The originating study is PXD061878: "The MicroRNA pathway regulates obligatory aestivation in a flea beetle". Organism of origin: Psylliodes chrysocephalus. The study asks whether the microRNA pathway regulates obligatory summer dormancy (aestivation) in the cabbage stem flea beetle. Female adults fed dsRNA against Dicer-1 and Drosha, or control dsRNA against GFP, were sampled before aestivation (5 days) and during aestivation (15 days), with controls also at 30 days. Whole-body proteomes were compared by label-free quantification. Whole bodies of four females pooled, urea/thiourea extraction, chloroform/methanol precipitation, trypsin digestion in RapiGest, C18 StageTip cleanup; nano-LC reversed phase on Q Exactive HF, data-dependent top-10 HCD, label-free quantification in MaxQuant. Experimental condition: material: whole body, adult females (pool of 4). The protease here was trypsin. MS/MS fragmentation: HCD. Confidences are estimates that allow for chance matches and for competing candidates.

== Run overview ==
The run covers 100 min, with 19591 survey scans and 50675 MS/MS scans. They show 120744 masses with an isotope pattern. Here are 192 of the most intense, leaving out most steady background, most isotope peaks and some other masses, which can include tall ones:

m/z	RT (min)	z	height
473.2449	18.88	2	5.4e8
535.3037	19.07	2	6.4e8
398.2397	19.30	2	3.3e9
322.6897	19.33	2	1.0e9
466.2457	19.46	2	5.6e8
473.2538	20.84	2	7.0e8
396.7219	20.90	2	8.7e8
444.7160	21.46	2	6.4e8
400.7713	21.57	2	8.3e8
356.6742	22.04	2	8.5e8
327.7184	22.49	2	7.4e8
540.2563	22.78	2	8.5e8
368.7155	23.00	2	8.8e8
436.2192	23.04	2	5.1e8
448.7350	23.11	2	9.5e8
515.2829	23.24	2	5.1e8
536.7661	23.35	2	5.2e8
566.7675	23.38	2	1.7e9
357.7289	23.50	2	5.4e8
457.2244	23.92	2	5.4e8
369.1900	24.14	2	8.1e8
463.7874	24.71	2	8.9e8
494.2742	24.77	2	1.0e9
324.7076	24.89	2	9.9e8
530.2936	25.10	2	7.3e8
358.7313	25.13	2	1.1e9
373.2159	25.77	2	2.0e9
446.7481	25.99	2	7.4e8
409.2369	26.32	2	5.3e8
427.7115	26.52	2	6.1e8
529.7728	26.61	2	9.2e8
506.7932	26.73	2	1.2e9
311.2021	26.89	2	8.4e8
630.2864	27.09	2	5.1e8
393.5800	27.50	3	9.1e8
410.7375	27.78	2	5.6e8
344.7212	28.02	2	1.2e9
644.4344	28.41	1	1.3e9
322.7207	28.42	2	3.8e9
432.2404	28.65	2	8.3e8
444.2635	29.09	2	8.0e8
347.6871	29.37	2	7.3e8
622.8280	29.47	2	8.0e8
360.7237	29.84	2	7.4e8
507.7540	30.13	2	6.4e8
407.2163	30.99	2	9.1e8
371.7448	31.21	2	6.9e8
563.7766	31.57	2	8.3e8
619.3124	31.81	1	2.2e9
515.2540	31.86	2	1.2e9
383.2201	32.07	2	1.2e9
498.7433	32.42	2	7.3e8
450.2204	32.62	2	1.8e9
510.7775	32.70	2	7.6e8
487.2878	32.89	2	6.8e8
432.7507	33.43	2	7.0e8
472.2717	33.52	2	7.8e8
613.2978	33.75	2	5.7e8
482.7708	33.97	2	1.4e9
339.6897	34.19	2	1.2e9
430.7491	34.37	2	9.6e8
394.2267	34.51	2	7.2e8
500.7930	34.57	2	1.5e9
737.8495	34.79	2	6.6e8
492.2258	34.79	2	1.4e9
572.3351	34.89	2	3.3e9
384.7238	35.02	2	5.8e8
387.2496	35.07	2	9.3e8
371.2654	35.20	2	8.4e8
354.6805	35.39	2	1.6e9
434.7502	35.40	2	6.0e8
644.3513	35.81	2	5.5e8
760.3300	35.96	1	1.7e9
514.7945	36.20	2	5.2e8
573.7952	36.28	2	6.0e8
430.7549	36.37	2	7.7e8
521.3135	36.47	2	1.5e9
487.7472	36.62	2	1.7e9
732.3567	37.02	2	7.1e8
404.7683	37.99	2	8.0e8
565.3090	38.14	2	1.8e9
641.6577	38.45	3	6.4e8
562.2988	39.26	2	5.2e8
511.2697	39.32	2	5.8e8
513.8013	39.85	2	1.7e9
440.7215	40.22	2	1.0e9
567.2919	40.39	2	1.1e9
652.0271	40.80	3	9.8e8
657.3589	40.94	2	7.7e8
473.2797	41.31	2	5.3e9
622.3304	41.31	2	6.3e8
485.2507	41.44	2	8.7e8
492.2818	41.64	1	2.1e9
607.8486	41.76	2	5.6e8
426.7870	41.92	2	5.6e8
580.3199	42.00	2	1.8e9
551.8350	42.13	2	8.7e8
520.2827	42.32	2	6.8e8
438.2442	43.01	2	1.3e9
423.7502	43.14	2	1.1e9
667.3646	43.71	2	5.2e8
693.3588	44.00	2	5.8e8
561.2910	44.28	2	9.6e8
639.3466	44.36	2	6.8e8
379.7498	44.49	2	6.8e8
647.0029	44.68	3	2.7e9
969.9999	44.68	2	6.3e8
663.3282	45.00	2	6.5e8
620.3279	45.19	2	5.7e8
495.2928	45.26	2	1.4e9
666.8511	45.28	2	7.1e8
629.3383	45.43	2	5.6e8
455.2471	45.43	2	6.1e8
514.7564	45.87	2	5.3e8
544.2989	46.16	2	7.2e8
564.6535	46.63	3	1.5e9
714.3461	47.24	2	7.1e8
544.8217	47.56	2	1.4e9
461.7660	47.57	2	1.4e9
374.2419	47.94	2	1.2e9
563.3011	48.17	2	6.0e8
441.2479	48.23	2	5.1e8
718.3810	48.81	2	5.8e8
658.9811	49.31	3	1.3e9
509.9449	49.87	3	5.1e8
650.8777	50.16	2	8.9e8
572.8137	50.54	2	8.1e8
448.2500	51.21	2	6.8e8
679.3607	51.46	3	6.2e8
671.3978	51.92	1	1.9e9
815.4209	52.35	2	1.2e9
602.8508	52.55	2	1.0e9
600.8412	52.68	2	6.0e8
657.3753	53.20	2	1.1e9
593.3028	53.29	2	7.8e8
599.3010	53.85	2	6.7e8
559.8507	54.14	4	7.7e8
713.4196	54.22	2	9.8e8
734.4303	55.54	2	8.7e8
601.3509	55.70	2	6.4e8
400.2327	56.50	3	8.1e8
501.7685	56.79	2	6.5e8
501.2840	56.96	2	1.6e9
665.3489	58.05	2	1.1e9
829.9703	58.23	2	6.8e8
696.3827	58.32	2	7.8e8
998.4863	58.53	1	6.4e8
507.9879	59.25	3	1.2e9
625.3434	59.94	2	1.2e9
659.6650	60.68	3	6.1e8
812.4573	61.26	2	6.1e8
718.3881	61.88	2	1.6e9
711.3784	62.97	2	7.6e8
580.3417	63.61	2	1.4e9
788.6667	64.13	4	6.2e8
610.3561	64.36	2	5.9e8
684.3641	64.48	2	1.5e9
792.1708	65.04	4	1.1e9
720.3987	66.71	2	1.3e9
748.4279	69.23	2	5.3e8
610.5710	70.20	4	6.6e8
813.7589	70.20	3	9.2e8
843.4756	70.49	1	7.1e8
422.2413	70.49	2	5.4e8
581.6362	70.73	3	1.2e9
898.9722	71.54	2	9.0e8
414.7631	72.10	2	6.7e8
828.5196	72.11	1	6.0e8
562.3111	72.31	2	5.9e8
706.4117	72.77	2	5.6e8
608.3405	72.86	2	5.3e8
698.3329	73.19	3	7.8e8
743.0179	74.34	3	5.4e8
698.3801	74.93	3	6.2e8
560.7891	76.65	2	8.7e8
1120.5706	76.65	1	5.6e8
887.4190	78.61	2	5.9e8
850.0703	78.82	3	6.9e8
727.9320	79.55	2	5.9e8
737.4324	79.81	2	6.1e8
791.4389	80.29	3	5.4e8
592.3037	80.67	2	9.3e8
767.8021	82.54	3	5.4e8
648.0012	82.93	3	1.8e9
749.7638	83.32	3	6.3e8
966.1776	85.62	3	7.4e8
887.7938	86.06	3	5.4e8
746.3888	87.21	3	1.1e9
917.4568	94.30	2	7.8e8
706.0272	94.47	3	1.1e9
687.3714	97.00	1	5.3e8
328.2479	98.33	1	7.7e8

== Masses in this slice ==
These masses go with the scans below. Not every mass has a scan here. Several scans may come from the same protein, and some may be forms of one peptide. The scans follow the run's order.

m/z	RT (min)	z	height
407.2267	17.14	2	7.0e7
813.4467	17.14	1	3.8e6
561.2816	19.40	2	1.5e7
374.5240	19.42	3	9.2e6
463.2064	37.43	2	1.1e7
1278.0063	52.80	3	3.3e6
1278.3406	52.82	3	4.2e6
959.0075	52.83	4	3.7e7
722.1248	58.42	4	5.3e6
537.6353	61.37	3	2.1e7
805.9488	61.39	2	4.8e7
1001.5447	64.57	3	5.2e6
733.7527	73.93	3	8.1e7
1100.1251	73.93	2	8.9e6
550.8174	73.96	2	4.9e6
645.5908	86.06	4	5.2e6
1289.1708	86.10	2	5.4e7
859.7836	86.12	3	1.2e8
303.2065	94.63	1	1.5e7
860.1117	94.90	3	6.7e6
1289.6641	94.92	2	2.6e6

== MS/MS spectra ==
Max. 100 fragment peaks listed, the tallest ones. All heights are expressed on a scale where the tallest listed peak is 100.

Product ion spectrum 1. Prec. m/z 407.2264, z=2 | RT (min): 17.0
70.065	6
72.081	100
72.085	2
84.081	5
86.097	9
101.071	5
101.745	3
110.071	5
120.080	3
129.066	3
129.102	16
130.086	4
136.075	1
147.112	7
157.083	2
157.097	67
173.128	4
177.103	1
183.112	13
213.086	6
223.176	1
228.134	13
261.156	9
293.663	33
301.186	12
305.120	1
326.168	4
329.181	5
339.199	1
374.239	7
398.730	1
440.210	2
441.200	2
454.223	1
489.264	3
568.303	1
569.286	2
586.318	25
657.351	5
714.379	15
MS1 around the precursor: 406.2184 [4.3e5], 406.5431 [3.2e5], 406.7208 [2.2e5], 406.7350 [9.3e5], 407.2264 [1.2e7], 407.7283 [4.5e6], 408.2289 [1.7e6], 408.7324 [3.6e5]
Top hit: VGAPDLNK (very high, 99%)
Fragment matches: 147.112 [y1] | 261.156 [y2] | 374.239 [y3] | 489.264 [y4] | 586.318 [y5] | 293.663 [y5^2+] | 657.351 [y6] | 329.181 [y6^2+] | 714.379 [y7] | 157.097 [b2] | 228.134 [b3] | 440.210 [b5] | 130.086 [y1-NH3] | 568.303 [y5-H2O] | 569.286 [y5-NH3] | 129.102 [a2] | 101.071 [int. GA-CO] | 129.066 [int. GA] | 213.086 [int. PD] | 326.168 [int. PDL] | 70.065 [Imm-P] | 72.081 [Imm-V] | 84.081 [Imm-K-NH3] | 86.097 [Imm-L/I]

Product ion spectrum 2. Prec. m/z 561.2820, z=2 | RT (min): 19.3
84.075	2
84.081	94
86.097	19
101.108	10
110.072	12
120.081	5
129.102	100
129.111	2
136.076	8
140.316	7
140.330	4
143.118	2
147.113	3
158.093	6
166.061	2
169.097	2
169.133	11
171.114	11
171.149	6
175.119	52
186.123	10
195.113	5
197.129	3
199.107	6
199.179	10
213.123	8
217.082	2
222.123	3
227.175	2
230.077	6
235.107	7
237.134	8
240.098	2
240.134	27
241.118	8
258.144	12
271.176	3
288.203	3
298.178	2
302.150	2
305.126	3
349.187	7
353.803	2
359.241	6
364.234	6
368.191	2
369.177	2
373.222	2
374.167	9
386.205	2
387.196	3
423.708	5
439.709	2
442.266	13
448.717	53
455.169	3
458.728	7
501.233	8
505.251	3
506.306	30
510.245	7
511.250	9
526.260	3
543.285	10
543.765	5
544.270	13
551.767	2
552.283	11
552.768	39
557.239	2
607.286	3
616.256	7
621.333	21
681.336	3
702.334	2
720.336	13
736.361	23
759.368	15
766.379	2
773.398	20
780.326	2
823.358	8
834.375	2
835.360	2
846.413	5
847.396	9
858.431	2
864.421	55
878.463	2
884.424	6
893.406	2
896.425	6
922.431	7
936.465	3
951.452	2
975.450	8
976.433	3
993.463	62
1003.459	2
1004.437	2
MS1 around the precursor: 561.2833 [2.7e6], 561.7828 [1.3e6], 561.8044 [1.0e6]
Top hit: KEQDDFALR (very high, 99%)
Fragment matches: 175.119 [y1] | 288.203 [y2] | 359.241 [y3] | 506.306 [y4] | 621.333 [y5] | 736.361 [y6] | 864.421 [y7] | 993.463 [y8] | 258.144 [b2] | 386.205 [b3] | 501.233 [b4] | 616.256 [b5] | 158.093 [y1-NH3] | 271.176 [y2-NH3] | 846.413 [y7-H2O] | 847.396 [y7-NH3] | 423.708 [y7-H2O^2+] | 975.450 [y8-H2O] | 976.433 [y8-NH3] | 240.134 [b2-H2O] | 241.118 [b2-NH3] | 368.191 [b3-H2O] | 369.177 [b3-NH3] | 101.108 [a1] | 552.283 [precursor-H2O^2+] | 552.768 [precursor-NH3^2+] | 84.081 [Imm-K-NH3] | 86.097 [Imm-L/I] | 120.081 [Imm-F]

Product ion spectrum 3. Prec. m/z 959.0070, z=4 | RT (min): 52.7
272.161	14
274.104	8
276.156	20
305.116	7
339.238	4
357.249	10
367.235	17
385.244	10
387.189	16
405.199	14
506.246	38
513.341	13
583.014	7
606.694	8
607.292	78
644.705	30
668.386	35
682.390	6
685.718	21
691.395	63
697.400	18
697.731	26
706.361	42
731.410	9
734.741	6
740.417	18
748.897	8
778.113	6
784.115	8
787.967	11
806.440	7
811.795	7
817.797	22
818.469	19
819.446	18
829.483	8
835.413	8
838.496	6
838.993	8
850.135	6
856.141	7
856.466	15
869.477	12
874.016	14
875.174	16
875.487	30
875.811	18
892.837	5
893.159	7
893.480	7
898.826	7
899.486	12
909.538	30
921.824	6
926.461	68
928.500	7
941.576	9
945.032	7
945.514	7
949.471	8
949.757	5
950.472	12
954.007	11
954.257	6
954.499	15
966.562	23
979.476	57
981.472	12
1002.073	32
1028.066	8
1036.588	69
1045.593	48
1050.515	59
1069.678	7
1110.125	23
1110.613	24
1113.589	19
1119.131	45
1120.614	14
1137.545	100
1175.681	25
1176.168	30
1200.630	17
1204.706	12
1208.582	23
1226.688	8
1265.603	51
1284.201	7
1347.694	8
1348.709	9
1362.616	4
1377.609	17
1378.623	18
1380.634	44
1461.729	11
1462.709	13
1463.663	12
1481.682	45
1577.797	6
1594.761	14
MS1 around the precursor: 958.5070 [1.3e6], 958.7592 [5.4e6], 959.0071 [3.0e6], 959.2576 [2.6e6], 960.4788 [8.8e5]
Top hit: LASLKPAFIKPHGTITAANASFLTDGASAC(cam)IVTTEEK picked at isotope +2 (very high, 99%)
Fragment matches: 276.156 [y2] | 405.199 [y3] | 506.246 [y4] | 607.292 [y5] | 706.361 [y6] | 819.446 [y7] | 979.476 [y8] | 1050.515 [y9] | 1137.545 [y10] | 1208.582 [y11] | 1265.603 [y12] | 1380.634 [y13] | 1481.682 [y14] | 1594.761 [y15] | 272.161 [b3] | 385.244 [b4] | 513.341 [b5] | 941.576 [b9] | 1069.678 [b10] | 838.496 [b16^2+] | 874.016 [b17^2+] | 583.014 [b17^3+] | 909.538 [b18^2+] | 606.694 [b18^3+] | 966.562 [b19^2+] | 644.705 [b19^3+] | 1002.073 [b20^2+] | 668.386 [b20^3+] | 1045.593 [b21^2+] | 697.400 [b21^3+] | 1119.131 [b22^2+] | 784.115 [b23^3+] | 817.797 [b24^3+] | 856.141 [b25^3+] | 898.826 [b27^3+] | 387.189 [y3-H2O] | 1362.616 [y13-H2O] | 1463.663 [y14-H2O] | 367.235 [b4-H2O] | 1036.588 [b21-H2O^2+] | 1110.125 [b22-H2O^2+] | 1110.613 [b22-NH3^2+] | 357.249 [a4] | 954.007 [precursor-H2O^4+] | 954.257 [precursor-NH3^4+] | 274.104 [int. TDG] | 339.238 [int. LKP] | 697.731 [b21^3+ 13C] | 838.993 [b16^2+ 13C]

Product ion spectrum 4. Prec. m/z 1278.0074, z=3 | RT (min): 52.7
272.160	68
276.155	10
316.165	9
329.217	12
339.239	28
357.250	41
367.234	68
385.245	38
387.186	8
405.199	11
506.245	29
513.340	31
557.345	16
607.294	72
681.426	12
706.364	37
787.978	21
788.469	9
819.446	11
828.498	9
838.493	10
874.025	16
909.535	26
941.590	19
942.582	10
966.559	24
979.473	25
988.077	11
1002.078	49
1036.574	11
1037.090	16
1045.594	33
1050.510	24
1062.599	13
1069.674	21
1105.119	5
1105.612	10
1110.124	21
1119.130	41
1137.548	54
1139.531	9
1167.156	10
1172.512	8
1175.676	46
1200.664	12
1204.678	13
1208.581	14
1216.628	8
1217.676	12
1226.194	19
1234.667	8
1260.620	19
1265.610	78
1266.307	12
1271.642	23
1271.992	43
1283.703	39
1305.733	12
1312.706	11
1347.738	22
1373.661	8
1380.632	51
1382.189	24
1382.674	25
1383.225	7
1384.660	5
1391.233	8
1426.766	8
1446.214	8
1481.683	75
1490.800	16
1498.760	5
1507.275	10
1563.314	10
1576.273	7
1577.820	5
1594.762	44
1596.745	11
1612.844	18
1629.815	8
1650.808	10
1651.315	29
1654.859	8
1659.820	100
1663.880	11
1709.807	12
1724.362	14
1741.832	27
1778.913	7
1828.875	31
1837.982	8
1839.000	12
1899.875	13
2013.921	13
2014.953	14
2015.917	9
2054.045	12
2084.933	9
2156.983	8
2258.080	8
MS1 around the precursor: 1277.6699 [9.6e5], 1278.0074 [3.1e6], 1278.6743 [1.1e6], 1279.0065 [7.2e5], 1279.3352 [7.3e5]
Top hit: LASLKPAFIKPHGTITAANASFLTDGASAC(cam)IVTTEEK picked at isotope +1 (very high, 99%)
Fragment matches: 276.155 [y2] | 405.199 [y3] | 506.245 [y4] | 607.294 [y5] | 706.364 [y6] | 819.446 [y7] | 979.473 [y8] | 1050.510 [y9] | 1137.548 [y10] | 1208.581 [y11] | 1265.610 [y12] | 1380.632 [y13] | 1481.683 [y14] | 1594.762 [y15] | 1741.832 [y16] | 1828.875 [y17] | 1899.875 [y18] | 2013.921 [y19] | 1659.820 [y32^2+] | 272.160 [b3] | 385.245 [b4] | 513.340 [b5] | 681.426 [b7] | 828.498 [b8] | 941.590 [b9] | 1069.674 [b10] | 787.978 [b15^2+] | 838.493 [b16^2+] | 874.025 [b17^2+] | 909.535 [b18^2+] | 966.559 [b19^2+] | 1002.078 [b20^2+] | 1045.594 [b21^2+] | 1119.130 [b22^2+] | 1175.676 [b23^2+] | 1226.194 [b24^2+] | 1283.703 [b25^2+] | 1347.738 [b27^2+] | 1391.233 [b28^2+] | 1426.766 [b29^2+] | 1563.314 [b31^2+] | 1612.844 [b32^2+] | 387.186 [y3-H2O] | 1650.808 [y32-H2O^2+] | 1651.315 [y32-NH3^2+] | 367.234 [b4-H2O] | 1036.574 [b21-H2O^2+] | 1037.090 [b21-NH3^2+] | 1110.124 [b22-H2O^2+] | 1167.156 [b23-NH3^2+] | 1217.676 [b24-NH3^2+] | 1654.859 [b33-NH3^2+] | 357.250 [a4] | 1271.992 [precursor-NH3^3+] | 316.165 [int. PAF] | 329.217 [int. SLK] | 339.239 [int. LKP] | 557.345 [int. PAFIK]

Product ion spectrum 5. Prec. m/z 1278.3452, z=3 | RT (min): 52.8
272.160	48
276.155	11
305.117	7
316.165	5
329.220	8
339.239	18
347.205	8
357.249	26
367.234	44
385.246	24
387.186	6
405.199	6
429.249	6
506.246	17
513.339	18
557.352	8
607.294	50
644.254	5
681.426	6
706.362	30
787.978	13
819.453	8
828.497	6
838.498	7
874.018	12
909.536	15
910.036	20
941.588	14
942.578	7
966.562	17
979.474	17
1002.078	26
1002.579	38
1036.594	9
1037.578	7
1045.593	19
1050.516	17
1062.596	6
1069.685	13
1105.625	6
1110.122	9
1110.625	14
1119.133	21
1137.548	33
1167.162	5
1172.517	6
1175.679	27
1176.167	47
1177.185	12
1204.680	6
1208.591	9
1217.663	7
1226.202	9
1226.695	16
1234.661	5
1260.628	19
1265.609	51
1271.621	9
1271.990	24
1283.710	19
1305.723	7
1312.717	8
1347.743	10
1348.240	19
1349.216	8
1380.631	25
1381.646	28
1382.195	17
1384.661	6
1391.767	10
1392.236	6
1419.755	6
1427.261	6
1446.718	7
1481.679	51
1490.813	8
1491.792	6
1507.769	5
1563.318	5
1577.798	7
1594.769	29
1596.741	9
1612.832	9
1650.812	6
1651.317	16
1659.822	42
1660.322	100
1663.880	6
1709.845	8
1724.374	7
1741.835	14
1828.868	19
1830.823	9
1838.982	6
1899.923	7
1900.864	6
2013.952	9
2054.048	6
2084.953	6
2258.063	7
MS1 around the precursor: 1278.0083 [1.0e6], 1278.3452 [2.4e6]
Top hit: LASLKPAFIKPHGTITAANASFLTDGASAC(cam)IVTTEEK picked at isotope +2 (very high, 99%)
Fragment matches: 276.155 [y2] | 405.199 [y3] | 506.246 [y4] | 607.294 [y5] | 706.362 [y6] | 819.453 [y7] | 979.474 [y8] | 1050.516 [y9] | 1137.548 [y10] | 1208.591 [y11] | 1265.609 [y12] | 1380.631 [y13] | 1481.679 [y14] | 1594.769 [y15] | 1741.835 [y16] | 1828.868 [y17] | 1899.923 [y18] | 2013.952 [y19] | 2084.953 [y20] | 1659.822 [y32^2+] | 272.160 [b3] | 385.246 [b4] | 513.339 [b5] | 681.426 [b7] | 828.497 [b8] | 941.588 [b9] | 1069.685 [b10] | 787.978 [b15^2+] | 838.498 [b16^2+] | 874.018 [b17^2+] | 909.536 [b18^2+] | 966.562 [b19^2+] | 1002.078 [b20^2+] | 1045.593 [b21^2+] | 1119.133 [b22^2+] | 1175.679 [b23^2+] | 1226.202 [b24^2+] | 1283.710 [b25^2+] | 1347.743 [b27^2+] | 1563.318 [b31^2+] | 387.186 [y3-H2O] | 1650.812 [y32-H2O^2+] | 1651.317 [y32-NH3^2+] | 367.234 [b4-H2O] | 1036.594 [b21-H2O^2+] | 1110.122 [b22-H2O^2+] | 1110.625 [b22-NH3^2+] | 1167.162 [b23-NH3^2+] | 1217.663 [b24-NH3^2+] | 357.249 [a4] | 1271.990 [precursor-NH3^3+] | 316.165 [int. PAF] | 329.220 [int. SLK] | 339.239 [int. LKP] | 429.249 [int. PAFI] | 910.036 [b18^2+ 13C] | 1002.579 [b20^2+ 13C] | 1226.695 [b24^2+ 13C] | 1348.240 [b27^2+ 13C] | 1381.646 [y13 13C] | 1660.322 [y32^2+ 13C]

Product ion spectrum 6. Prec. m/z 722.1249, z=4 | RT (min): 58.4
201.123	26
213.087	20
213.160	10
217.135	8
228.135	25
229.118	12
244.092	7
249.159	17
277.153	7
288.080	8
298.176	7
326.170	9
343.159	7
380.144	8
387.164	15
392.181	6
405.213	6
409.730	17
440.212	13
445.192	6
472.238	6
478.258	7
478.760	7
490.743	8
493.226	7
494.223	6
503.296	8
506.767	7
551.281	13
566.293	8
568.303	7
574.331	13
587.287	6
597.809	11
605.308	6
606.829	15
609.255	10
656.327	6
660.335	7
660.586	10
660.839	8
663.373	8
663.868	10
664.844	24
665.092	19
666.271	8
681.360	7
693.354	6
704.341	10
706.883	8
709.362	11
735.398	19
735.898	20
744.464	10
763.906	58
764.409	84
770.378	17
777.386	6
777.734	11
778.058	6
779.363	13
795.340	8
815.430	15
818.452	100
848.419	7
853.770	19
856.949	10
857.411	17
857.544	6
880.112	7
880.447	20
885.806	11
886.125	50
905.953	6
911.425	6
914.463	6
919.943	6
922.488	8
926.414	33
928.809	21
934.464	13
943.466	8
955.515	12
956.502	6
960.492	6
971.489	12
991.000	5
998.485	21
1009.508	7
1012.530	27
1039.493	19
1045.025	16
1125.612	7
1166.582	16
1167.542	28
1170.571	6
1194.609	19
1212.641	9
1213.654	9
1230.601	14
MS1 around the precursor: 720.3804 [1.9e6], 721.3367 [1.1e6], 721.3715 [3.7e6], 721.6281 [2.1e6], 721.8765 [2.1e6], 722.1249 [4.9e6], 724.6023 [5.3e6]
Top hit: VGAPDLNKFNNWGGSLSIGHPFAATGVR picked at isotope +3 (moderate, 70%); VGAPDLNKFNN(deam)WGGSLSIGHPFAATGVR picked at isotope +2 (very low, 20%)
Fragment matches for the first candidate: 503.296 [y5] | 574.331 [y6] | 818.452 [y8] | 409.730 [y8^2+] | 955.515 [y9] | 478.258 [y9^2+] | 1012.530 [y10] | 506.767 [y10^2+] | 1125.612 [y11] | 1212.641 [y12] | 606.829 [y12^2+] | 663.373 [y13^2+] | 706.883 [y14^2+] | 735.398 [y15^2+] | 763.906 [y16^2+] | 856.949 [y17^2+] | 777.386 [y22^3+] | 228.135 [b3] | 440.212 [b5] | 1170.571 [b11] | 779.363 [b15^2+] | 770.378 [b22^3+] | 848.419 [y17-NH3^2+] | 326.170 [int. PDL] | 343.159 [int. DLN] | 478.760 [y9^2+ 13C] | 735.898 [y15^2+ 13C] | 764.409 [y16^2+ 13C] | 1213.654 [y12 13C]

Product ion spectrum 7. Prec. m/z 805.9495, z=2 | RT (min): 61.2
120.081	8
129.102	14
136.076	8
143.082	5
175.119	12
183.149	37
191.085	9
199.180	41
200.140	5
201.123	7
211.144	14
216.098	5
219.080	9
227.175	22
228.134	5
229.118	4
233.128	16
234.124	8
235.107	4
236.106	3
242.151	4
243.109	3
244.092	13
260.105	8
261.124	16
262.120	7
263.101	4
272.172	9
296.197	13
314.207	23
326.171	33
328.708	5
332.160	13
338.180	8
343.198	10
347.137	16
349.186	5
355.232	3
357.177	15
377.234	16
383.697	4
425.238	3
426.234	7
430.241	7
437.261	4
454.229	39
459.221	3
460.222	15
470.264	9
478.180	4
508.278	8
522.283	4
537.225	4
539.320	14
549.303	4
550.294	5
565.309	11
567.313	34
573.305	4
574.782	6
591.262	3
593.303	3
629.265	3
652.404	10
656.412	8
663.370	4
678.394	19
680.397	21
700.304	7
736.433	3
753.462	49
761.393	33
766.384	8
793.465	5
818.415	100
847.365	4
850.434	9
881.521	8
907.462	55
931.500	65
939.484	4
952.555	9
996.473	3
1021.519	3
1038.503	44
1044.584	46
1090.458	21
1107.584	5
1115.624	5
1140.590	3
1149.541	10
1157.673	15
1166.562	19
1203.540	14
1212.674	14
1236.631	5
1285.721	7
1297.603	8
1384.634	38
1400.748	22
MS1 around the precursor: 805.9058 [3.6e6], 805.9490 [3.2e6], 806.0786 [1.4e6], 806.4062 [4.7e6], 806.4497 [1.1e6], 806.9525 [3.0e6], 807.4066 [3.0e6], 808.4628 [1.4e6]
Top hit: PIDQLLLGPAYGTPR (very high, 99%)
Fragment matches: 175.119 [y1] | 272.172 [y2] | 430.241 [y4] | 593.303 [y5] | 761.393 [y7] | 818.415 [y8] | 931.500 [y9] | 1044.584 [y10] | 1157.673 [y11] | 1285.721 [y12] | 1400.748 [y13] | 211.144 [b2] | 326.171 [b3] | 454.229 [b4] | 567.313 [b5] | 680.397 [b6] | 549.303 [b5-H2O] | 663.370 [b6-NH3] | 183.149 [a2] | 426.234 [a4] | 539.320 [a5] | 652.404 [a6] | 332.160 [int. PAY] | 355.232 [int. QLL] | 357.177 [int. IDQ] | 470.264 [int. IDQL] | 136.076 [Imm-Y]

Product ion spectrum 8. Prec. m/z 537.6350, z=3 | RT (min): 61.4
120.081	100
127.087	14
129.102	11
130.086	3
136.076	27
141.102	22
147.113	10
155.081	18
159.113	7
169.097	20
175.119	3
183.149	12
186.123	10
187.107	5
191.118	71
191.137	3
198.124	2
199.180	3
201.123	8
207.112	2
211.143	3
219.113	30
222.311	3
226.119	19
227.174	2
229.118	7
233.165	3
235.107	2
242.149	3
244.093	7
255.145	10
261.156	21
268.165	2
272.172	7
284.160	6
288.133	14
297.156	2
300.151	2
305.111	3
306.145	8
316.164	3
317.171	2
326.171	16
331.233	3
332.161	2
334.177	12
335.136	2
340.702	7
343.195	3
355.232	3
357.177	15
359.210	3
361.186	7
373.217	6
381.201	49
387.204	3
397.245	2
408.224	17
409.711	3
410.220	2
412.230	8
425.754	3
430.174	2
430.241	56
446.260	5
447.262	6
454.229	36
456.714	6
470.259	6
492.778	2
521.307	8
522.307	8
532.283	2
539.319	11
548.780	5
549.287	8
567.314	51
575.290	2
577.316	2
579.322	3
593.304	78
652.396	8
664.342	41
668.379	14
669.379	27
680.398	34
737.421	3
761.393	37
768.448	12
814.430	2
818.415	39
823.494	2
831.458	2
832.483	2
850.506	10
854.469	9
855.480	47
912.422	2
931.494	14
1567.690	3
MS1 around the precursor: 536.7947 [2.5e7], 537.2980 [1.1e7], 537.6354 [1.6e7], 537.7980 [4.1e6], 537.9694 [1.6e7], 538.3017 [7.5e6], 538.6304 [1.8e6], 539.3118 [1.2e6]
Same neutral mass as scan 7, in a different charge state and at about the same time. Recurring here: scan 7's b6, y1, y2, y4, y5, y7, y8 and y9.
Top hit: PIDQLLLGPAYGTPR (very high, 99%)
Fragment matches: 175.119 [y1] | 272.172 [y2] | 373.217 [y3] | 430.241 [y4] | 593.304 [y5] | 297.156 [y5^2+] | 664.342 [y6] | 761.393 [y7] | 381.201 [y7^2+] | 818.415 [y8] | 409.711 [y8^2+] | 931.494 [y9] | 211.143 [b2] | 326.171 [b3] | 454.229 [b4] | 567.314 [b5] | 680.398 [b6] | 850.506 [b8] | 255.145 [y2-NH3] | 412.230 [y4-H2O] | 207.112 [y4-NH3^2+] | 575.290 [y5-H2O] | 183.149 [a2] | 539.319 [a5] | 127.087 [int. GP-CO] | 141.102 [int. PA-CO] | 155.081 [int. GP] | 169.097 [int. PA] | 199.180 [int. LL-CO] | 201.123 [int. ID-CO] | 226.119 [int. GPA] | 227.174 [int. LL] | 229.118 [int. ID] | 235.107 [int. AY] | 242.149 [int. QL] | 244.093 [int. DQ] | 268.165 [int. LGP] | 332.161 [int. PAY] | 355.232 [int. QLL] | 357.177 [int. IDQ] | 470.259 [int. IDQL] | 136.076 [Imm-Y]

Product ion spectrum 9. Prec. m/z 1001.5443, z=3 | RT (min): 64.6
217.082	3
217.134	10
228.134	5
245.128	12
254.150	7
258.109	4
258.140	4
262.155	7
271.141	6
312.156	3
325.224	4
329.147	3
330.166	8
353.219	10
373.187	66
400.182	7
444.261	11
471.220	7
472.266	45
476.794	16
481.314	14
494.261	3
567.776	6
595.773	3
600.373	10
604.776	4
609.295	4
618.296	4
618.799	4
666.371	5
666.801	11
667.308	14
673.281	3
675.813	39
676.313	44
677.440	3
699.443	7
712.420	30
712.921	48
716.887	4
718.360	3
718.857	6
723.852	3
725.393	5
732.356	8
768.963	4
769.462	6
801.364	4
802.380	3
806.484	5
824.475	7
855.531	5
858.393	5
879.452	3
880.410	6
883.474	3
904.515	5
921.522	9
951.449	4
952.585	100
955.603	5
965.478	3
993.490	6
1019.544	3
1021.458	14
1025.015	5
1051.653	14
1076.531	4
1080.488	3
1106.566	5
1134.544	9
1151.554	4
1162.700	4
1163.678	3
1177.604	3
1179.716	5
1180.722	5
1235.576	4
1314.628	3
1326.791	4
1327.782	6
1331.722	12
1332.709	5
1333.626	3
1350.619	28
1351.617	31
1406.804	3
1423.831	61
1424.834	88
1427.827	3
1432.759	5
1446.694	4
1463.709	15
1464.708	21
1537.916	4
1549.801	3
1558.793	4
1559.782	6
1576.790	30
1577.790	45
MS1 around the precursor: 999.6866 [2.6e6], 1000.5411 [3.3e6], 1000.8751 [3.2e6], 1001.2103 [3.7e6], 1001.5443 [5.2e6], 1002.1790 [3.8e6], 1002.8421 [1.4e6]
Top hit: AAQEASDKGYLTDIIPFQVPGVVKPVEK picked at isotope +3 (very high, 99%)
Fragment matches: 600.373 [y5] | 699.443 [y6] | 855.531 [y8] | 952.585 [y9] | 476.794 [y9^2+] | 1051.653 [y10] | 1179.716 [y11] | 1326.791 [y12] | 1423.831 [y13] | 712.420 [y13^2+] | 768.963 [y14^2+] | 271.141 [b3] | 400.182 [b4] | 471.220 [b5] | 673.281 [b7] | 858.393 [b9] | 1021.458 [b10] | 1134.544 [b11] | 567.776 [b11^2+] | 618.296 [b12^2+] | 1350.619 [b13] | 675.813 [b13^2+] | 1463.709 [b14] | 732.356 [b14^2+] | 1576.790 [b15] | 1406.804 [y13-NH3] | 609.295 [b12-H2O^2+] | 666.801 [b13-H2O^2+] | 667.308 [b13-NH3^2+] | 1558.793 [b15-H2O] | 217.082 [int. TD] | 217.134 [int. PF-CO] | 228.134 [int. QV] | 245.128 [int. PF] | 254.150 [int. VPG] | 258.109 [int. QE] | 312.156 [int. LTD-H2O] | 325.224 [int. VKP] | 329.147 [int. AQE] | 330.166 [int. LTD] | 353.219 [int. VPGV] | 373.187 [int. PFQ] | 481.314 [int. PGVVK] | 618.799 [b12^2+ 13C] | 676.313 [b13^2+ 13C] | 712.921 [y13^2+ 13C] | 769.462 [y14^2+ 13C] | 1180.722 [y11 13C] | 1351.617 [b13 13C] | 1424.834 [y13 13C] | 1464.708 [b14 13C] | 1577.790 [b15 13C]

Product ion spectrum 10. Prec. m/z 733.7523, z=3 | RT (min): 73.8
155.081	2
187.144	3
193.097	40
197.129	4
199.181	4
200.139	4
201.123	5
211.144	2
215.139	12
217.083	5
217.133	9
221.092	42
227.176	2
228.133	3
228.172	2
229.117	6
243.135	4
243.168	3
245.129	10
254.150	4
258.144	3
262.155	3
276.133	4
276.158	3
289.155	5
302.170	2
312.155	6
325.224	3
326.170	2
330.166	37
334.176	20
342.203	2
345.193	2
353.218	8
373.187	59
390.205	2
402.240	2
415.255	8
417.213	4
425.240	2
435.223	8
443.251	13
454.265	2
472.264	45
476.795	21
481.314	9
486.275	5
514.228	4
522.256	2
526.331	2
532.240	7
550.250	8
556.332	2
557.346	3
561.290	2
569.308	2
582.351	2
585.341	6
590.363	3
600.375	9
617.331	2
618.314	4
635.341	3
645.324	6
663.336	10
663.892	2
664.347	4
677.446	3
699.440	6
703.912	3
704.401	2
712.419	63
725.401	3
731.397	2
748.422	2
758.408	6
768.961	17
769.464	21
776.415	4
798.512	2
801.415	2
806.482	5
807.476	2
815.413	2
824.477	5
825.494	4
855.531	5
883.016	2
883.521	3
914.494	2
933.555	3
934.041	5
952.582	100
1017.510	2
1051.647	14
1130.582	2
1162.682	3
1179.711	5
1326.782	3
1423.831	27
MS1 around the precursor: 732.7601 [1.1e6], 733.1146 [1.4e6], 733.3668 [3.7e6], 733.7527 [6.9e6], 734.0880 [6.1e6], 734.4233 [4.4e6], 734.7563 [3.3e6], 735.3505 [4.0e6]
Top hit: GYLTDIIPFQVPGVVKPVEK (very high, 99%)
Fragment matches: 276.158 [y2] | 600.375 [y5] | 699.440 [y6] | 798.512 [y7] | 855.531 [y8] | 952.582 [y9] | 476.795 [y9^2+] | 1051.647 [y10] | 526.331 [y10^2+] | 1179.711 [y11] | 590.363 [y11^2+] | 1326.782 [y12] | 663.892 [y12^2+] | 1423.831 [y13] | 712.419 [y13^2+] | 768.961 [y14^2+] | 883.016 [y16^2+] | 221.092 [b2] | 334.176 [b3] | 435.223 [b4] | 550.250 [b5] | 663.336 [b6] | 776.415 [b7] | 258.144 [y2-H2O] | 454.265 [y4-H2O] | 1162.682 [y11-NH3] | 703.912 [y13-NH3^2+] | 417.213 [b4-H2O] | 532.240 [b5-H2O] | 645.324 [b6-H2O] | 758.408 [b7-H2O] | 1130.582 [b10-H2O] | 193.097 [a2] | 522.256 [a5] | 635.341 [a6] | 748.422 [a7] | 155.081 [int. PG] | 187.144 [int. LT-CO] | 197.129 [int. VP] | 199.181 [int. II-CO] | 200.139 [int. QV-CO] | 201.123 [int. DI-CO] | 211.144 [int. IP] | 215.139 [int. LT] | 217.083 [int. TD] | 217.133 [int. PF-CO] | 227.176 [int. II] | 228.133 [int. QV] | 228.172 [int. VK] | 229.117 [int. DI] | 245.129 [int. PF] | 254.150 [int. VPG] | 276.133 [int. FQ] | 312.155 [int. LTD-H2O] | 325.224 [int. VKP] | 326.170 [int. PVE] | 330.166 [int. LTD] | 342.203 [int. DII] | 353.218 [int. VPGV] | 373.187 [int. PFQ] | 443.251 [int. LTDI] | 481.314 [int. PGVVK] | 569.308 [int. PFQVP] | 769.464 [y14^2+ 13C] | 883.521 [y16^2+ 13C]

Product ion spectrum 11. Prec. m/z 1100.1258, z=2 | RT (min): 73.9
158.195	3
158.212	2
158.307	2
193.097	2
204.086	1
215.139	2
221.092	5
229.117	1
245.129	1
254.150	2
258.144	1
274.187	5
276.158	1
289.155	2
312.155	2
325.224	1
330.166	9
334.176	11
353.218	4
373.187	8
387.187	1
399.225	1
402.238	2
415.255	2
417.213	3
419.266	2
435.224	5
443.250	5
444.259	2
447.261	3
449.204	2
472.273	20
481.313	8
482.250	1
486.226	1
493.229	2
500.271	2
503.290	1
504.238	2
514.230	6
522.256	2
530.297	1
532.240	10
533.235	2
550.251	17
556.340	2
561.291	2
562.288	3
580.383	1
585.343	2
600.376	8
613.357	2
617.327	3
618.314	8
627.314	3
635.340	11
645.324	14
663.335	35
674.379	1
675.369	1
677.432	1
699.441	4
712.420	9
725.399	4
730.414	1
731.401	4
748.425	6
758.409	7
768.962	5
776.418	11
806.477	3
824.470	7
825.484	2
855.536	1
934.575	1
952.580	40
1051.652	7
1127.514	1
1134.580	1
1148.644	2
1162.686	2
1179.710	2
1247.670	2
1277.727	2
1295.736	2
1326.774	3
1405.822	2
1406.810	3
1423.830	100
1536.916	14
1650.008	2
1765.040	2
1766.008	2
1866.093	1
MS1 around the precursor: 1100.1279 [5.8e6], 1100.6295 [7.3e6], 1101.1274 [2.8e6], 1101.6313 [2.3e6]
The same neutral mass as scan 10, at another charge and at about the same time. The peaks in common include that scan's y8, y9, y10, y11, y12, y13, y13^2+ and y14^2+.
Top hit: GYLTDIIPFQVPGVVKPVEK (very high, 99%)
Fragment matches: 276.158 [y2] | 472.273 [y4] | 600.376 [y5] | 699.441 [y6] | 855.536 [y8] | 952.580 [y9] | 1051.652 [y10] | 1179.710 [y11] | 1326.774 [y12] | 1423.830 [y13] | 712.420 [y13^2+] | 1536.916 [y14] | 768.962 [y14^2+] | 1650.008 [y15] | 1765.040 [y16] | 1866.093 [y17] | 221.092 [b2] | 334.176 [b3] | 435.224 [b4] | 550.251 [b5] | 663.335 [b6] | 776.418 [b7] | 1247.670 [b11] | 258.144 [y2-H2O] | 934.575 [y9-H2O] | 1162.686 [y11-NH3] | 1405.822 [y13-H2O] | 1406.810 [y13-NH3] | 417.213 [b4-H2O] | 532.240 [b5-H2O] | 645.324 [b6-H2O] | 758.409 [b7-H2O] | 193.097 [a2] | 522.256 [a5] | 635.340 [a6] | 748.425 [a7] | 215.139 [int. LT] | 229.117 [int. DI] | 245.129 [int. PF] | 254.150 [int. VPG] | 312.155 [int. LTD-H2O] | 325.224 [int. VKP] | 330.166 [int. LTD] | 353.218 [int. VPGV] | 373.187 [int. PFQ] | 443.250 [int. LTDI] | 481.313 [int. PGVVK] | 493.229 [int. YLTD]

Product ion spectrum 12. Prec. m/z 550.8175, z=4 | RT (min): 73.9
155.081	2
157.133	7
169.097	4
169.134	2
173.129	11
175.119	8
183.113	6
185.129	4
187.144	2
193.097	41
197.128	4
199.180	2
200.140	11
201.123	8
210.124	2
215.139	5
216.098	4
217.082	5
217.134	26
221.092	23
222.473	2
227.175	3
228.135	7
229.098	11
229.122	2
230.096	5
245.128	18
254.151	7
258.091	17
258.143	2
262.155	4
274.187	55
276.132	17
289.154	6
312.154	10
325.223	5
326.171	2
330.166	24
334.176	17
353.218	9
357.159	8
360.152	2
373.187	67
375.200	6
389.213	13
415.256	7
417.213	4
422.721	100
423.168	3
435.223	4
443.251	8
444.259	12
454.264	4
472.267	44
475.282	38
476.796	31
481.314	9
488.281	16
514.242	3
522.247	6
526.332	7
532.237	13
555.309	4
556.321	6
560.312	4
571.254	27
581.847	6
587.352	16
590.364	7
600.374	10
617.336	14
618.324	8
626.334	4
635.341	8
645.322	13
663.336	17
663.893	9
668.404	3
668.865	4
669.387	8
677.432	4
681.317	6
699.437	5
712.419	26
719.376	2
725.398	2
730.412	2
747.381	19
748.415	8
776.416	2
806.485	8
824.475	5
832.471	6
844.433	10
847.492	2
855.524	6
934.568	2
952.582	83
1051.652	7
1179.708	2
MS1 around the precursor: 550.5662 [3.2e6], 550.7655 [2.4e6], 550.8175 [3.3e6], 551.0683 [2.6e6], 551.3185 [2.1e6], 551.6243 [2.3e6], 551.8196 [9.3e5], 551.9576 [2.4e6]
Top hit: GYLTDIIPFQVPGVVKPVEK picked at isotope +1 (very high, 99%)
Fragment matches: 600.374 [y5] | 699.437 [y6] | 855.524 [y8] | 952.582 [y9] | 476.796 [y9^2+] | 1051.652 [y10] | 526.332 [y10^2+] | 1179.708 [y11] | 590.364 [y11^2+] | 663.893 [y12^2+] | 712.419 [y13^2+] | 475.282 [y13^3+] | 221.092 [b2] | 334.176 [b3] | 435.223 [b4] | 663.336 [b6] | 776.416 [b7] | 258.143 [y2-H2O] | 454.264 [y4-H2O] | 934.568 [y9-H2O] | 581.847 [y11-NH3^2+] | 417.213 [b4-H2O] | 532.237 [b5-H2O] | 645.322 [b6-H2O] | 193.097 [a2] | 635.341 [a6] | 254.151 [int. VPG] | 312.154 [int. LTD-H2O] | 325.223 [int. VKP] | 326.171 [int. PVE] | 330.166 [int. LTD] | 353.218 [int. VPGV] | 373.187 [int. PFQ] | 375.200 [int. FQV] | 443.251 [int. LTDI] | 481.314 [int. PGVVK] | 626.334 [int. PFQVPG]

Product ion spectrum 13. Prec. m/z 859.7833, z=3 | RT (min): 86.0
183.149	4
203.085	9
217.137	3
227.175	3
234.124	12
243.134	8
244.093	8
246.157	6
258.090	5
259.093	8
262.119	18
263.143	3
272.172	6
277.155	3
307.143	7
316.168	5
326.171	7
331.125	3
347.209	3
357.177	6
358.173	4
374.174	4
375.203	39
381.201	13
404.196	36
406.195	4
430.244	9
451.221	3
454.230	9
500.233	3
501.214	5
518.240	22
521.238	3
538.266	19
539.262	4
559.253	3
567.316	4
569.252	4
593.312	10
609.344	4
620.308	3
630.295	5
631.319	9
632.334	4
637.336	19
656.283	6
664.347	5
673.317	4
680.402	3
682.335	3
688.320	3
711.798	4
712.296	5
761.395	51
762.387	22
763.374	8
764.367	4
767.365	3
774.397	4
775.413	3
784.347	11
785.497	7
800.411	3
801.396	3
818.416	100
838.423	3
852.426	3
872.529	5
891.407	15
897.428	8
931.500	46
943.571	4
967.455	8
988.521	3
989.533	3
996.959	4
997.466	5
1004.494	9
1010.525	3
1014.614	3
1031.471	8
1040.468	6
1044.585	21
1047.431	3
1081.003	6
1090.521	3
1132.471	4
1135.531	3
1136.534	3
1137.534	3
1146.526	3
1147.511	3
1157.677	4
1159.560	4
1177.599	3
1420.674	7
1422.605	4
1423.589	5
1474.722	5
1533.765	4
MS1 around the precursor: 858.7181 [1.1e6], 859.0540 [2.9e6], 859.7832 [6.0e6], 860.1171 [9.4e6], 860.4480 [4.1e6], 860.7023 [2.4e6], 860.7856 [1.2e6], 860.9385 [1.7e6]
Compared with scan 7, this peptide measures about 966.44 Da heavier. The peaks in common include scan 7's y2, y4, y7, y8, y9, y10 and y11. Moved by the same mass: scan 7's b2 to 1177.599 (b10 here), b4 to 1420.674 (b12 here), b5 to 1533.765 (b13 here).
Top hit: NFLYVSQDPIDQLLLGPAYGTPR (very high, 99%)
Fragment matches: 272.172 [y2] | 430.244 [y4] | 664.347 [y6] | 761.395 [y7] | 381.201 [y7^2+] | 818.416 [y8] | 931.500 [y9] | 1044.585 [y10] | 1157.677 [y11] | 262.119 [b2] | 375.203 [b3] | 538.266 [b4] | 637.336 [b5] | 852.426 [b7] | 967.455 [b8] | 1177.599 [b10] | 1420.674 [b12] | 1533.765 [b13] | 800.411 [y8-H2O] | 801.396 [y8-NH3] | 358.173 [b3-NH3] | 521.238 [b4-NH3] | 620.308 [b5-NH3] | 234.124 [a2] | 347.209 [a3] | 609.344 [a5] | 227.175 [int. LL] | 244.093 [int. QD] | 277.155 [int. LY] | 326.171 [int. DPI] | 331.125 [int. SQD] | 357.177 [int. IDQ] | 454.230 [int. QDPI] | 567.316 [int. PIDQL] | 680.402 [int. PIDQLL]

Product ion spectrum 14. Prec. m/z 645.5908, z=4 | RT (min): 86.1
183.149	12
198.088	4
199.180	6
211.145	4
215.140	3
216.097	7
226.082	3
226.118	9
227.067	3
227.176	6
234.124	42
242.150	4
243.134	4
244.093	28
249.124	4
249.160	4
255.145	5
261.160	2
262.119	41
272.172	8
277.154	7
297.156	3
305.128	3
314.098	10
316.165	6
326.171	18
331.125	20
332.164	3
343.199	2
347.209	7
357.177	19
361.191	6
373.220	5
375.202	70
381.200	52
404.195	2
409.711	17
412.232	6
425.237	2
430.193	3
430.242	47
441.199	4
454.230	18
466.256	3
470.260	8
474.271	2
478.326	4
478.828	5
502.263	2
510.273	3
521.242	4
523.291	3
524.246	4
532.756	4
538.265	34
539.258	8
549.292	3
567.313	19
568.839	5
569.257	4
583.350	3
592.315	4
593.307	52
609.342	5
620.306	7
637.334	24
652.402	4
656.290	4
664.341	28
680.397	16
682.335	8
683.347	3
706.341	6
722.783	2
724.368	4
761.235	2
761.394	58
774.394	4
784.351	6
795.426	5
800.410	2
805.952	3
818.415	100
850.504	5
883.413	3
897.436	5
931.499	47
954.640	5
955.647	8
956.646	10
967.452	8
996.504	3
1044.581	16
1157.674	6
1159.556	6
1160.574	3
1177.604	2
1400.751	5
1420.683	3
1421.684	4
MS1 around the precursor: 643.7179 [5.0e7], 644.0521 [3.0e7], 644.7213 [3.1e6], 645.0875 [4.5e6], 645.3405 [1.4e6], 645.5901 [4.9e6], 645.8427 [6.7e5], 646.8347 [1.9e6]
Top hit: NFLYVSQDPIDQLLLGPAYGTPR picked at isotope +2 (very high, 99%)
Fragment matches: 272.172 [y2] | 373.220 [y3] | 430.242 [y4] | 593.307 [y5] | 297.156 [y5^2+] | 664.341 [y6] | 761.394 [y7] | 381.200 [y7^2+] | 818.415 [y8] | 409.711 [y8^2+] | 931.499 [y9] | 466.256 [y9^2+] | 1044.581 [y10] | 1157.674 [y11] | 1400.751 [y13] | 805.952 [y15^2+] | 262.119 [b2] | 375.202 [b3] | 538.265 [b4] | 637.334 [b5] | 724.368 [b6] | 967.452 [b8] | 1420.683 [b12] | 255.145 [y2-NH3] | 412.232 [y4-H2O] | 800.410 [y8-H2O] | 521.242 [b4-NH3] | 620.306 [b5-NH3] | 1160.574 [b10-NH3] | 234.124 [a2] | 347.209 [a3] | 510.273 [a4] | 609.342 [a5] | 183.149 [int. PI-CO] | 198.088 [int. SQ-H2O] | 199.180 [int. LL-CO] | 211.145 [int. PI] | 216.097 [int. SQ] | 226.118 [int. GPA] | 227.176 [int. LL] | 242.150 [int. QL] | 244.093 [int. QD] | 249.160 [int. LY-CO] | 261.160 [int. FL] | 277.154 [int. LY] | 326.171 [int. DPI] | 331.125 [int. SQD] | 357.177 [int. IDQ] | 430.193 [int. VSQD] | 441.199 [int. DPID] | 454.230 [int. QDPI] | 470.260 [int. IDQL] | 523.291 [int. FLYV] | 567.313 [int. PIDQL] | 680.397 [int. PIDQLL] | 1421.684 [b12 13C]

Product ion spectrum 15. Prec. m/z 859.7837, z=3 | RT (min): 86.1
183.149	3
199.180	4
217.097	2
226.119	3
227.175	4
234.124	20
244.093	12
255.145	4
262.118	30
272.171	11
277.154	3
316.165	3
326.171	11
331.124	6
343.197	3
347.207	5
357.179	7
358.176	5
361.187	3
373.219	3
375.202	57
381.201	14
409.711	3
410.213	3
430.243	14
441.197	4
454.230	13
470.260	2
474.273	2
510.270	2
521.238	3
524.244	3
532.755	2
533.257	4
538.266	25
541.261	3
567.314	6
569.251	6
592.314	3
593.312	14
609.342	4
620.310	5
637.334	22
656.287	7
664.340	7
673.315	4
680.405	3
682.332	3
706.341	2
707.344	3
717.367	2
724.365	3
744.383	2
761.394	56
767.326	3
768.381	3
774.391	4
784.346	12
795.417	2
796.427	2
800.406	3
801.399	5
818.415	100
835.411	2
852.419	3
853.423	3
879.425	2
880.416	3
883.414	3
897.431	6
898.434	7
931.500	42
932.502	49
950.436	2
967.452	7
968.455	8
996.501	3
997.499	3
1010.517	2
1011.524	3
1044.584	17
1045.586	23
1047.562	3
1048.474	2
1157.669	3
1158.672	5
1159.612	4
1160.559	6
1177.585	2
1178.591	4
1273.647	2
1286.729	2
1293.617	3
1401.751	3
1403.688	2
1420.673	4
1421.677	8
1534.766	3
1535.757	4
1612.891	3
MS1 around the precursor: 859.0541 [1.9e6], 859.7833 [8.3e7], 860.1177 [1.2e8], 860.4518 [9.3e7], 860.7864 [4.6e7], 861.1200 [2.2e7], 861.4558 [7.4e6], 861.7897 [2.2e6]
The same precursor as scan 13 and at about the same time. The peaks in common include scan 13's y4, y6, y7, y7^2+, y8, y9, y10 and y11.
Top hit: NFLYVSQDPIDQLLLGPAYGTPR (very high, 99%)
Fragment matches: 272.171 [y2] | 373.219 [y3] | 430.243 [y4] | 664.340 [y6] | 761.394 [y7] | 381.201 [y7^2+] | 818.415 [y8] | 409.711 [y8^2+] | 931.500 [y9] | 1044.584 [y10] | 1157.669 [y11] | 262.118 [b2] | 375.202 [b3] | 538.266 [b4] | 637.334 [b5] | 724.365 [b6] | 852.419 [b7] | 967.452 [b8] | 1177.585 [b10] | 1420.673 [b12] | 255.145 [y2-NH3] | 800.406 [y8-H2O] | 358.176 [b3-NH3] | 521.238 [b4-NH3] | 620.310 [b5-NH3] | 707.344 [b6-NH3] | 1160.559 [b10-NH3] | 234.124 [a2] | 347.207 [a3] | 510.270 [a4] | 609.342 [a5] | 199.180 [int. LL-CO] | 226.119 [int. GPA] | 227.175 [int. LL] | 244.093 [int. QD] | 277.154 [int. LY] | 326.171 [int. DPI] | 331.124 [int. SQD] | 357.179 [int. IDQ] | 441.197 [int. DPID] | 454.230 [int. QDPI] | 470.260 [int. IDQL] | 567.314 [int. PIDQL] | 932.502 [y9 13C] | 968.455 [b8 13C] | 1045.586 [y10 13C]

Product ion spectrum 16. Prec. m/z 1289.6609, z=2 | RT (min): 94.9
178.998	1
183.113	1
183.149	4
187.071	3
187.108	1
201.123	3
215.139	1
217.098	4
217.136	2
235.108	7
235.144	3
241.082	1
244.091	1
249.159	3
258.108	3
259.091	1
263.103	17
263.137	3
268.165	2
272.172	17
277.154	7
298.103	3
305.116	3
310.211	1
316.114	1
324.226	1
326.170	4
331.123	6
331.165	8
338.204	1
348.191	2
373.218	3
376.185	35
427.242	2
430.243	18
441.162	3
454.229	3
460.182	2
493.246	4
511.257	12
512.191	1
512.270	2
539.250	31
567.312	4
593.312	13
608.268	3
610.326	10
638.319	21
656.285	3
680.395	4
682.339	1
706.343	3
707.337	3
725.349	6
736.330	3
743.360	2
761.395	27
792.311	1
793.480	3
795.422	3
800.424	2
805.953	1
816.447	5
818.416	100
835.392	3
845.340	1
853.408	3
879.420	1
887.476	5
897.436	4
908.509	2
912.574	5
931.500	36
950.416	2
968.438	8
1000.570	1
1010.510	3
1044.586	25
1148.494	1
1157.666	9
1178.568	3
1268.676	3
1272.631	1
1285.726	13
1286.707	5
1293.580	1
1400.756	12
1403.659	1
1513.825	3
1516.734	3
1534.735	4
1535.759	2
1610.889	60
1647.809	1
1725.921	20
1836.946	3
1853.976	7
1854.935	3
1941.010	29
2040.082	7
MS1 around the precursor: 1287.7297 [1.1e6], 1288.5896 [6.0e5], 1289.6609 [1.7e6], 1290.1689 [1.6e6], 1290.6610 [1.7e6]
Against scan 15, the neutral mass is about 0.98 Da heavier. Recurring here: scan 15's y2, y3, y4, y7, y8, y9, y10 and y11. Shifted by that mass: scan 15's b2 to 263.103, b3 to 376.185, b4 to 539.250, b5 to 638.319, b6 to 725.349.
Top hit: N(deam)FLYVSQDPIDQLLLGPAYGTPR (very high, 99%)
Fragment matches: 272.172 [y2] | 373.218 [y3] | 430.243 [y4] | 593.312 [y5] | 761.395 [y7] | 818.416 [y8] | 931.500 [y9] | 1044.586 [y10] | 1157.666 [y11] | 1285.726 [y12] | 1400.756 [y13] | 1513.825 [y14] | 1610.889 [y15] | 805.953 [y15^2+] | 1725.921 [y16] | 1853.976 [y17] | 1941.010 [y18] | 2040.082 [y19] | 263.103 [b2] | 376.185 [b3] | 539.250 [b4] | 638.319 [b5] | 725.349 [b6] | 853.408 [b7] | 968.438 [b8] | 1178.568 [b10] | 1534.735 [b13] | 1647.809 [b14] | 1836.946 [y17-NH3] | 707.337 [b6-H2O] | 835.392 [b7-H2O] | 950.416 [b8-H2O] | 1403.659 [b12-H2O] | 1516.734 [b13-H2O] | 235.108 [a2] | 348.191 [a3] | 511.257 [a4] | 610.326 [a5] | 187.108 [int. VS] | 235.144 [int. YV-CO] | 244.091 [int. QD] | 249.159 [int. LY-CO] | 263.137 [int. YV] | 268.165 [int. LGP] | 277.154 [int. LY] | 326.170 [int. DPI] | 331.123 [int. SQD] | 454.229 [int. QDPI] | 567.312 [int. PIDQL] | 680.395 [int. PIDQLL]

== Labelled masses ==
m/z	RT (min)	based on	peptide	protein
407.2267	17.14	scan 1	VGAPDLNK	acetyl-CoA C-acyltransferase (A0A9P0DD85)
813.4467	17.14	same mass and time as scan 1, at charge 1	VGAPDLNK	acetyl-CoA C-acyltransferase (A0A9P0DD85)
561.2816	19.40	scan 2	KEQDDFALR	acetyl-CoA C-acyltransferase (A0A9P0DD85)
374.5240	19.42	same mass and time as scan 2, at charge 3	KEQDDFALR	acetyl-CoA C-acyltransferase (A0A9P0DD85)
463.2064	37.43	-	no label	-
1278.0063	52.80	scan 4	LASLKPAFIKPHGTITAANASFLTDGASAC(cam)IVTTEEK picked at isotope +1	acetyl-CoA C-acyltransferase (A0A9P0DD85)
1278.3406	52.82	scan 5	LASLKPAFIKPHGTITAANASFLTDGASAC(cam)IVTTEEK picked at isotope +2	acetyl-CoA C-acyltransferase (A0A9P0DD85)
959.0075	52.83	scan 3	LASLKPAFIKPHGTITAANASFLTDGASAC(cam)IVTTEEK picked at isotope +2	acetyl-CoA C-acyltransferase (A0A9P0DD85)
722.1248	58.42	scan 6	VGAPDLNKFNNWGGSLSIGHPFAATGVR picked at isotope +3 (uncertain)	acetyl-CoA C-acyltransferase (A0A9P0DD85)
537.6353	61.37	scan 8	PIDQLLLGPAYGTPR	acetyl-CoA C-acyltransferase (A0A9P0DD85)
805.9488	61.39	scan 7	PIDQLLLGPAYGTPR	acetyl-CoA C-acyltransferase (A0A9P0DD85)
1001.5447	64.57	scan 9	AAQEASDKGYLTDIIPFQVPGVVKPVEK picked at isotope +3	acetyl-CoA C-acyltransferase (A0A9P0DD85)
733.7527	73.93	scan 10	GYLTDIIPFQVPGVVKPVEK	acetyl-CoA C-acyltransferase (A0A9P0DD85)
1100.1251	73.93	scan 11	GYLTDIIPFQVPGVVKPVEK	acetyl-CoA C-acyltransferase (A0A9P0DD85)
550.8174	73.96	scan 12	GYLTDIIPFQVPGVVKPVEK picked at isotope +1	acetyl-CoA C-acyltransferase (A0A9P0DD85)
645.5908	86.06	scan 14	NFLYVSQDPIDQLLLGPAYGTPR picked at isotope +2	acetyl-CoA C-acyltransferase (A0A9P0DD85)
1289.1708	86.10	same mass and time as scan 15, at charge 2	NFLYVSQDPIDQLLLGPAYGTPR	acetyl-CoA C-acyltransferase (A0A9P0DD85)
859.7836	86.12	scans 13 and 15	NFLYVSQDPIDQLLLGPAYGTPR	acetyl-CoA C-acyltransferase (A0A9P0DD85)
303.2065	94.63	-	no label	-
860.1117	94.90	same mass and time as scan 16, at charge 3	N(deam)FLYVSQDPIDQLLLGPAYGTPR	acetyl-CoA C-acyltransferase (A0A9P0DD85)
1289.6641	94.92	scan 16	N(deam)FLYVSQDPIDQLLLGPAYGTPR	acetyl-CoA C-acyltransferase (A0A9P0DD85)

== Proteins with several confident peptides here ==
- Scans 1, 2, 3, 4, 5, 6, 7, 8, 9, 10, 11, 12, 13, 14, 15 and 16: 8 peptides of acetyl-CoA C-acyltransferase (PSYICH_LOCUS14316, A0A9P0DD85). These scans cover residues 234-242, 246-273, 285-321, 335-357 and 405-432 of its 474 residues.